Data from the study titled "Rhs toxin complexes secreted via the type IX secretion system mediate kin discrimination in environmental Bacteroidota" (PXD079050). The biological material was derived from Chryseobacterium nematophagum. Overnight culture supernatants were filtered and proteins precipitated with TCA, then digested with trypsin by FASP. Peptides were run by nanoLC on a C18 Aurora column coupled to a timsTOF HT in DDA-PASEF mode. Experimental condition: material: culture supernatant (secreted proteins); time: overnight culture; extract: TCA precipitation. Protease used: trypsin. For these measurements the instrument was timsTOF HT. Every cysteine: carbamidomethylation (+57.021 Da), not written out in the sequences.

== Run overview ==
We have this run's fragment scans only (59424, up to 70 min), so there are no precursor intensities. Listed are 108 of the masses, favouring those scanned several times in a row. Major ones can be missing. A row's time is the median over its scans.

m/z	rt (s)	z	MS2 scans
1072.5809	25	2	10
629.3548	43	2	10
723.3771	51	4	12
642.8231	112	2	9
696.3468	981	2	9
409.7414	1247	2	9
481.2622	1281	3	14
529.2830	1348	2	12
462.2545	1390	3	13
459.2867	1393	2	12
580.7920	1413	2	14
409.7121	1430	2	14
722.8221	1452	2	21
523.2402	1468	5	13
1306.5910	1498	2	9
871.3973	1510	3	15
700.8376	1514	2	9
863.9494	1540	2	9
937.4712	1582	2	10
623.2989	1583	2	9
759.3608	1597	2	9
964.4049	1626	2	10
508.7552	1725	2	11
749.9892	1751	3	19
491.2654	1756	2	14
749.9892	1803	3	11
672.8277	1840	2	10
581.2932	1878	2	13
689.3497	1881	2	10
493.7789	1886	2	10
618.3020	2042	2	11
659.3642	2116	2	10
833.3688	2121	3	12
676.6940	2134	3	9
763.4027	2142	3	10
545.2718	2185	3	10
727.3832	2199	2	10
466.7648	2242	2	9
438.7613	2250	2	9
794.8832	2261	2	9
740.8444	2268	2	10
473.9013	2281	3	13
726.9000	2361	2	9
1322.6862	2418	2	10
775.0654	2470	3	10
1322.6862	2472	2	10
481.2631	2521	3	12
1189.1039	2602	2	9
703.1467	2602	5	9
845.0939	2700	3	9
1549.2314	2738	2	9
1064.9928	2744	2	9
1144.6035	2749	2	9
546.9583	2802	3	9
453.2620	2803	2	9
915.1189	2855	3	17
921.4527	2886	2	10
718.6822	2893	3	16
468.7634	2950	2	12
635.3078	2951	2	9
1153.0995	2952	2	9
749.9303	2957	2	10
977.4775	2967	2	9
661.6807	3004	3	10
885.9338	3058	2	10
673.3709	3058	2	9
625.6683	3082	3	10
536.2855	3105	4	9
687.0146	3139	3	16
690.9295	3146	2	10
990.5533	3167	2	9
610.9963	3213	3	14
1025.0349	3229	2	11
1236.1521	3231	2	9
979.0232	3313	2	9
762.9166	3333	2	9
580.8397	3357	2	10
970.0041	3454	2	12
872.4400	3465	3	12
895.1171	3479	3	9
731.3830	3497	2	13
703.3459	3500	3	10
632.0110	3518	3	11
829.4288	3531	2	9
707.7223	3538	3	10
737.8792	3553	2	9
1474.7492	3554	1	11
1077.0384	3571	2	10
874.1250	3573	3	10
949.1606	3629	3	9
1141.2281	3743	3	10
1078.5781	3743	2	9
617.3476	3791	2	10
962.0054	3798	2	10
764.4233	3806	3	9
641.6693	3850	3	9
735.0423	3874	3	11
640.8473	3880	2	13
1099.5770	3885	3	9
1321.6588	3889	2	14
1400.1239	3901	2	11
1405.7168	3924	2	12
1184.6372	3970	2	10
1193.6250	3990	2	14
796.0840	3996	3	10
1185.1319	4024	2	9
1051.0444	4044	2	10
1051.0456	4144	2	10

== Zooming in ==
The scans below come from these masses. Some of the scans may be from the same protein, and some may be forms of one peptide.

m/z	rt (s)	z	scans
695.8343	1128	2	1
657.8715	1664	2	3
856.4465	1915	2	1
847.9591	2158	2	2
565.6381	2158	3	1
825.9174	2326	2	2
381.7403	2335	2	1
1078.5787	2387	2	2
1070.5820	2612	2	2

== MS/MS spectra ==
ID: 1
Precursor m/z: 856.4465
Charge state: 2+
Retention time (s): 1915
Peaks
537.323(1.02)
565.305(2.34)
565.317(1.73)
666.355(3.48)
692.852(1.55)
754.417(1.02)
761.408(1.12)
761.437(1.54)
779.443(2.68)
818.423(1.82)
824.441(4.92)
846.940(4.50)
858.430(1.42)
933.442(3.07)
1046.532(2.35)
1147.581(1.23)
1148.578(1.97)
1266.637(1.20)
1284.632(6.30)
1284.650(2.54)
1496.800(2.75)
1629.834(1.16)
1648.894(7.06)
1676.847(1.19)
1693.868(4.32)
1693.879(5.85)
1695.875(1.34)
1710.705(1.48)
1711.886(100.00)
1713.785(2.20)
Proposed peptides:
  SQLVHTLN[Deamidated]GSAM[Oxidation]ALPR - 0.90
Protein: Serine--tRNA ligase (D1632_01045, A0A3M7LEJ3)
Annotated peaks:
565.305,b5
666.355,b6
754.417,y8-CH4SO
761.408,y7
761.437,b7-H2O
779.443,b7
818.423,y8
824.441,parent-CH4SO++
933.442,y9
1046.532,y10
1147.581,y11
1266.637,y12-H2O
1284.632,y12
1496.800,y14
1711.886,parent

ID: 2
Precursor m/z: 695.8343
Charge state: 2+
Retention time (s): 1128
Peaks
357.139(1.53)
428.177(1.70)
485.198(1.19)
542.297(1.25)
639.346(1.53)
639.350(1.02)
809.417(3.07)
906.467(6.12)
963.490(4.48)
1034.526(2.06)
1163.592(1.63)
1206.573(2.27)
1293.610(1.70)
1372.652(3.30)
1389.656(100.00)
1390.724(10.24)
Proposed peptides: not identified

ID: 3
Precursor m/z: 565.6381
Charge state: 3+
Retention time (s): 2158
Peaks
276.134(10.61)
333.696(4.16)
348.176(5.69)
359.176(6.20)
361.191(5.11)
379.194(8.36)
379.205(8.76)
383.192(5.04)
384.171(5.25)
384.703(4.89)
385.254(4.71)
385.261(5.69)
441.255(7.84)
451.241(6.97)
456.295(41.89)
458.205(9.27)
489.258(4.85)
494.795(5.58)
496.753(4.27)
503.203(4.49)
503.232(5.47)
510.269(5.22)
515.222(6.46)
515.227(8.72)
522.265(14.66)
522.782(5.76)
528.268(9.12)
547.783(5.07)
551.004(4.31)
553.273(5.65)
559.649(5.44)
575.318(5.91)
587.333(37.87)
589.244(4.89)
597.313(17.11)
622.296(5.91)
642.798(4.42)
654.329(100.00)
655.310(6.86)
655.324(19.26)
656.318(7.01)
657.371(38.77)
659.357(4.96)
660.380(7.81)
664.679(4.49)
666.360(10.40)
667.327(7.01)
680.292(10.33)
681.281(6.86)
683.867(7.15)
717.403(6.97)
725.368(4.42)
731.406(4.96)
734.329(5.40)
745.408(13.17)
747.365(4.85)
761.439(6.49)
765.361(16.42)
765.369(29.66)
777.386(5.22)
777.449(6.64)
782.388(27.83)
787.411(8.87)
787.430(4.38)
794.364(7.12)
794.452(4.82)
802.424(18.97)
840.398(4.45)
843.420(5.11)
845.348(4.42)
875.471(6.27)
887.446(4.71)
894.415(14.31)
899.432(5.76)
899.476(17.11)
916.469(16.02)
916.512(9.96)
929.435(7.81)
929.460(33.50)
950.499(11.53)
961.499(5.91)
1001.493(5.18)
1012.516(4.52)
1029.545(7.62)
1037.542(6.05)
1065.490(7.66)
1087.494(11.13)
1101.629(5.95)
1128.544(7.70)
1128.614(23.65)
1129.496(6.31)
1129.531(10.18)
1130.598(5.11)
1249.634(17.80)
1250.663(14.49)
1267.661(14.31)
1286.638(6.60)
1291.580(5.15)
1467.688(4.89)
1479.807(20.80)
Compared with scan 1, this peptide measures about 16.99 Da lighter. Shared peaks include that scan's b6. Moved by the same mass: scan 1's y9 to 916.469, y10 to 1029.545, y11 to 1130.598, y12 to 1267.661, y14 to 1479.807.
Proposed peptides:
  SQLVHTLNGSAMALPR - 0.99
Protein: Serine--tRNA ligase (D1632_01045, A0A3M7LEJ3)
Annotated peaks:
385.254,y3
456.295,y4
510.269,b10-H2O++
587.333,y5
666.360,b6
683.867,y13++
731.406,y14-H2O++
745.408,y7
761.439,b7-H2O
802.424,y8
875.471,b8-H2O
899.432,y9-NH3
916.469,y9
950.499,b9
1012.516,y10-NH3
1029.545,y10
1037.542,b10
1130.598,y11
1249.634,y12-H2O
1267.661,y12
1479.807,y14

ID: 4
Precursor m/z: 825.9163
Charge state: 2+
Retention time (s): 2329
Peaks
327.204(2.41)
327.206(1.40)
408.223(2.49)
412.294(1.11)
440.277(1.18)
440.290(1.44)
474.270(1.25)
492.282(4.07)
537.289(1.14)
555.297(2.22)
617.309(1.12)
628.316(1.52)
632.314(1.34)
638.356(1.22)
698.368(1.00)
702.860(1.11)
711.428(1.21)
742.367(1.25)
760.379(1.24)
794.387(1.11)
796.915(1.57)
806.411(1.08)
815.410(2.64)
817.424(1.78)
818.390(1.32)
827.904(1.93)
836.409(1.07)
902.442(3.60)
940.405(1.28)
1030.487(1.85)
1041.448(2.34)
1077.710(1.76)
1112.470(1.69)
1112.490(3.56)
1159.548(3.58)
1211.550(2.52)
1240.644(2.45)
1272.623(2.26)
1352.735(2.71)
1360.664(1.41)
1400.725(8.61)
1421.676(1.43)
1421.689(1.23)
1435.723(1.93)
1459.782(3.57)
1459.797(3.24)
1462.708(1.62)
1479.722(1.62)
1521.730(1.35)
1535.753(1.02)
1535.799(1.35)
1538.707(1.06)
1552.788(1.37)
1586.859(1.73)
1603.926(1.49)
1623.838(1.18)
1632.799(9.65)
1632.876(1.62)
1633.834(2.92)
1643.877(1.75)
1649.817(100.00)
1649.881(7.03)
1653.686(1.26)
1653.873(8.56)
Proposed peptides:
  SYKLEQSPYFGFGK - 0.99
Protein: DNA helicase RecQ (recQ, A0A3M7L6M7)
Annotated peaks:
408.223,y4
474.270,b4-H2O
492.282,b4
555.297,y5
628.316,y11-NH3++
815.410,y7
818.390,b7-H2O
836.409,b7
902.442,y8
1030.487,y9
1159.548,y10
1272.623,y11
1400.725,y12
Likely co-fragmented peptide: VLNIVATGETYEDAR/2 at m/z 825.92, with b3 327.204, b4 440.290, y8 940.405, y9 1041.448, y10 1112.490, y11 1211.550

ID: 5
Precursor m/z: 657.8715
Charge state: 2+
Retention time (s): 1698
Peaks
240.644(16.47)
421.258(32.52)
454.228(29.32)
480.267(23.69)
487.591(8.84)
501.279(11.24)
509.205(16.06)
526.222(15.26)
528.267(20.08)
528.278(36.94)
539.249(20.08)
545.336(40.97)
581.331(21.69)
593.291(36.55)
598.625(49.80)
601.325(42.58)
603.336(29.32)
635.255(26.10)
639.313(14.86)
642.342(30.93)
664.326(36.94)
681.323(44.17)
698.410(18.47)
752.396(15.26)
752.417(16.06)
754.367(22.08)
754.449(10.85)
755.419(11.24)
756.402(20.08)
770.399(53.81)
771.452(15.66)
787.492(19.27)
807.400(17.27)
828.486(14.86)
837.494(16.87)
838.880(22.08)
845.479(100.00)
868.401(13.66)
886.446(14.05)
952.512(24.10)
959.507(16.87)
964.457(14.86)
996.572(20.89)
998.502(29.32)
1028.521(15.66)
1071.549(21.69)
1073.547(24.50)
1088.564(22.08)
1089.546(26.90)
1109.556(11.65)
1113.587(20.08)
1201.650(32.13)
Proposed peptides:
  IIENGKDILDGK - 0.99
Protein: DNA helicase RecQ (recQ, A0A3M7L6M7)
Annotated peaks:
480.267,y9++
545.336,y5
601.325,y11++
642.342,y6-H2O
752.396,b7-H2O
770.399,b7
845.479,y8
959.507,y9
996.572,b9
1071.549,y10-NH3
1088.564,y10
1201.650,y11

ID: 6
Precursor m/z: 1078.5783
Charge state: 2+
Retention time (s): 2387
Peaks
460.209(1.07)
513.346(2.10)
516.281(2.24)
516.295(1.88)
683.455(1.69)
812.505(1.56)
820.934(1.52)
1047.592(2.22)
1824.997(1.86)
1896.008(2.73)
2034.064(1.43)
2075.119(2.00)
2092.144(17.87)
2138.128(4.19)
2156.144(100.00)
Proposed peptides:
  IM[Oxidation]AALLENNQTEEGIRLPK - 0.90
Protein: Serine--tRNA ligase (D1632_01045, A0A3M7LEJ3)
Annotated peaks:
513.346,y4
516.281,b5
683.455,y6
812.505,y7
820.934,y14++
1824.997,y16
1896.008,y17
2156.144,parent

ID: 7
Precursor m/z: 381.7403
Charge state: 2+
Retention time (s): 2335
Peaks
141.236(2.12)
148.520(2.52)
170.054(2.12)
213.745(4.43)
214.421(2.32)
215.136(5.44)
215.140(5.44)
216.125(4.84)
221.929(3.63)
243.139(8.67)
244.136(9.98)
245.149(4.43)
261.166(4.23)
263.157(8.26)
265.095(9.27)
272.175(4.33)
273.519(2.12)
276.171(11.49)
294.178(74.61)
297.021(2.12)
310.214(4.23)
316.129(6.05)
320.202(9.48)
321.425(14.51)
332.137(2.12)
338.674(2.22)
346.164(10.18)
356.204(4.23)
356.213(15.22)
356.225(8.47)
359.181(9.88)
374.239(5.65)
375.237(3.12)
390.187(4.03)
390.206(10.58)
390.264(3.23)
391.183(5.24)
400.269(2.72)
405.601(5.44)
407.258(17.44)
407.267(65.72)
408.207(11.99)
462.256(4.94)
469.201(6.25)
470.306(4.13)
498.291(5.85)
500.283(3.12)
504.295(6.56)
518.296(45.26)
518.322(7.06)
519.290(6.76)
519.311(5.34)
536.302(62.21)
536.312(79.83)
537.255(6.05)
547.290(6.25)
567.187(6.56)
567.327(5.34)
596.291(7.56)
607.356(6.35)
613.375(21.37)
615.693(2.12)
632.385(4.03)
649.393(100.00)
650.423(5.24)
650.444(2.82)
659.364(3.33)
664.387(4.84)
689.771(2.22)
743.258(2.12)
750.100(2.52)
Proposed peptides: no confident match

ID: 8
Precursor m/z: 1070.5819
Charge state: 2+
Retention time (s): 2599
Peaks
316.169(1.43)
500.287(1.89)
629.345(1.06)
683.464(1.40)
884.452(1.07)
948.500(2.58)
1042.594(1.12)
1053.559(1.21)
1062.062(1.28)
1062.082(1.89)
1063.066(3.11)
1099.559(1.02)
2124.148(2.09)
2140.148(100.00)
Proposed peptides:
  IMAALLENNQTEEGIRLPK - 0.90
Protein: Serine--tRNA ligase (D1632_01045, A0A3M7LEJ3)
Annotated peaks:
316.169,b3
500.287,b5
683.464,y6
948.500,y17++
1042.594,y9
1062.062,parent-NH3++
2140.148,parent

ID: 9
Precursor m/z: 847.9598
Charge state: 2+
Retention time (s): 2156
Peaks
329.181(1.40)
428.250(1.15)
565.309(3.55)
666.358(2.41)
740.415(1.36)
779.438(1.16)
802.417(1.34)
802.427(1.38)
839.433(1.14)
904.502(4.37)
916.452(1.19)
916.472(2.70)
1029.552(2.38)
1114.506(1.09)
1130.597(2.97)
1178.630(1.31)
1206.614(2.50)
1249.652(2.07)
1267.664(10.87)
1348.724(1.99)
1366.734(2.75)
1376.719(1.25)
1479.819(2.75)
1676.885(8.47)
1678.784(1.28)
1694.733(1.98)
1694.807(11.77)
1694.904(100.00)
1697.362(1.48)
The same neutral mass as scan 3, at another charge and at about the same time. Recurring here: that scan's b6, y8, y9, y10, y11, y12 and y14.
Proposed peptides:
  SQLVHTLNGSAMALPR - 0.90
Protein: Serine--tRNA ligase (D1632_01045, A0A3M7LEJ3)
Annotated peaks:
329.181,b3
428.250,b4
565.309,b5
666.358,b6
740.415,y14++
779.438,b7
802.427,y8
839.433,parent-NH3++
916.472,y9
1029.552,y10
1130.597,y11
1249.652,y12-H2O
1267.664,y12
1348.724,y13-H2O
1366.734,y13
1479.819,y14
1694.904,parent

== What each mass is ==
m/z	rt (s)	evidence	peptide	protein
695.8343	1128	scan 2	unknown	-
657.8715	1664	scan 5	IIENGKDILDGK	recQ
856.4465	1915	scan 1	SQLVHTLN[Deamidated]GSAM[Oxidation]ALPR	Serine--tRNA ligase (A0A3M7LEJ3)
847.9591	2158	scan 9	SQLVHTLNGSAMALPR	Serine--tRNA ligase (A0A3M7LEJ3)
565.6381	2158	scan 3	SQLVHTLNGSAMALPR	Serine--tRNA ligase (A0A3M7LEJ3)
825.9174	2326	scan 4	SYKLEQSPYFGFGK	recQ
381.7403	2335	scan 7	unknown	-
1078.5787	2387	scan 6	IM[Oxidation]AALLENNQTEEGIRLPK	Serine--tRNA ligase (A0A3M7LEJ3)
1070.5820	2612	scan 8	IMAALLENNQTEEGIRLPK	Serine--tRNA ligase (A0A3M7LEJ3)

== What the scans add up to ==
- Scans 1, 3, 6, 8 and 9: 2 peptides of Serine--tRNA ligase (D1632_01045, A0A3M7LEJ3). These scans cover residues 376-410 of its 423 residues.
- Scans 4 and 5: 2 peptides of DNA helicase RecQ (recQ, A0A3M7L6M7). These scans cover residues 450-463 and 495-506 of its 734 residues.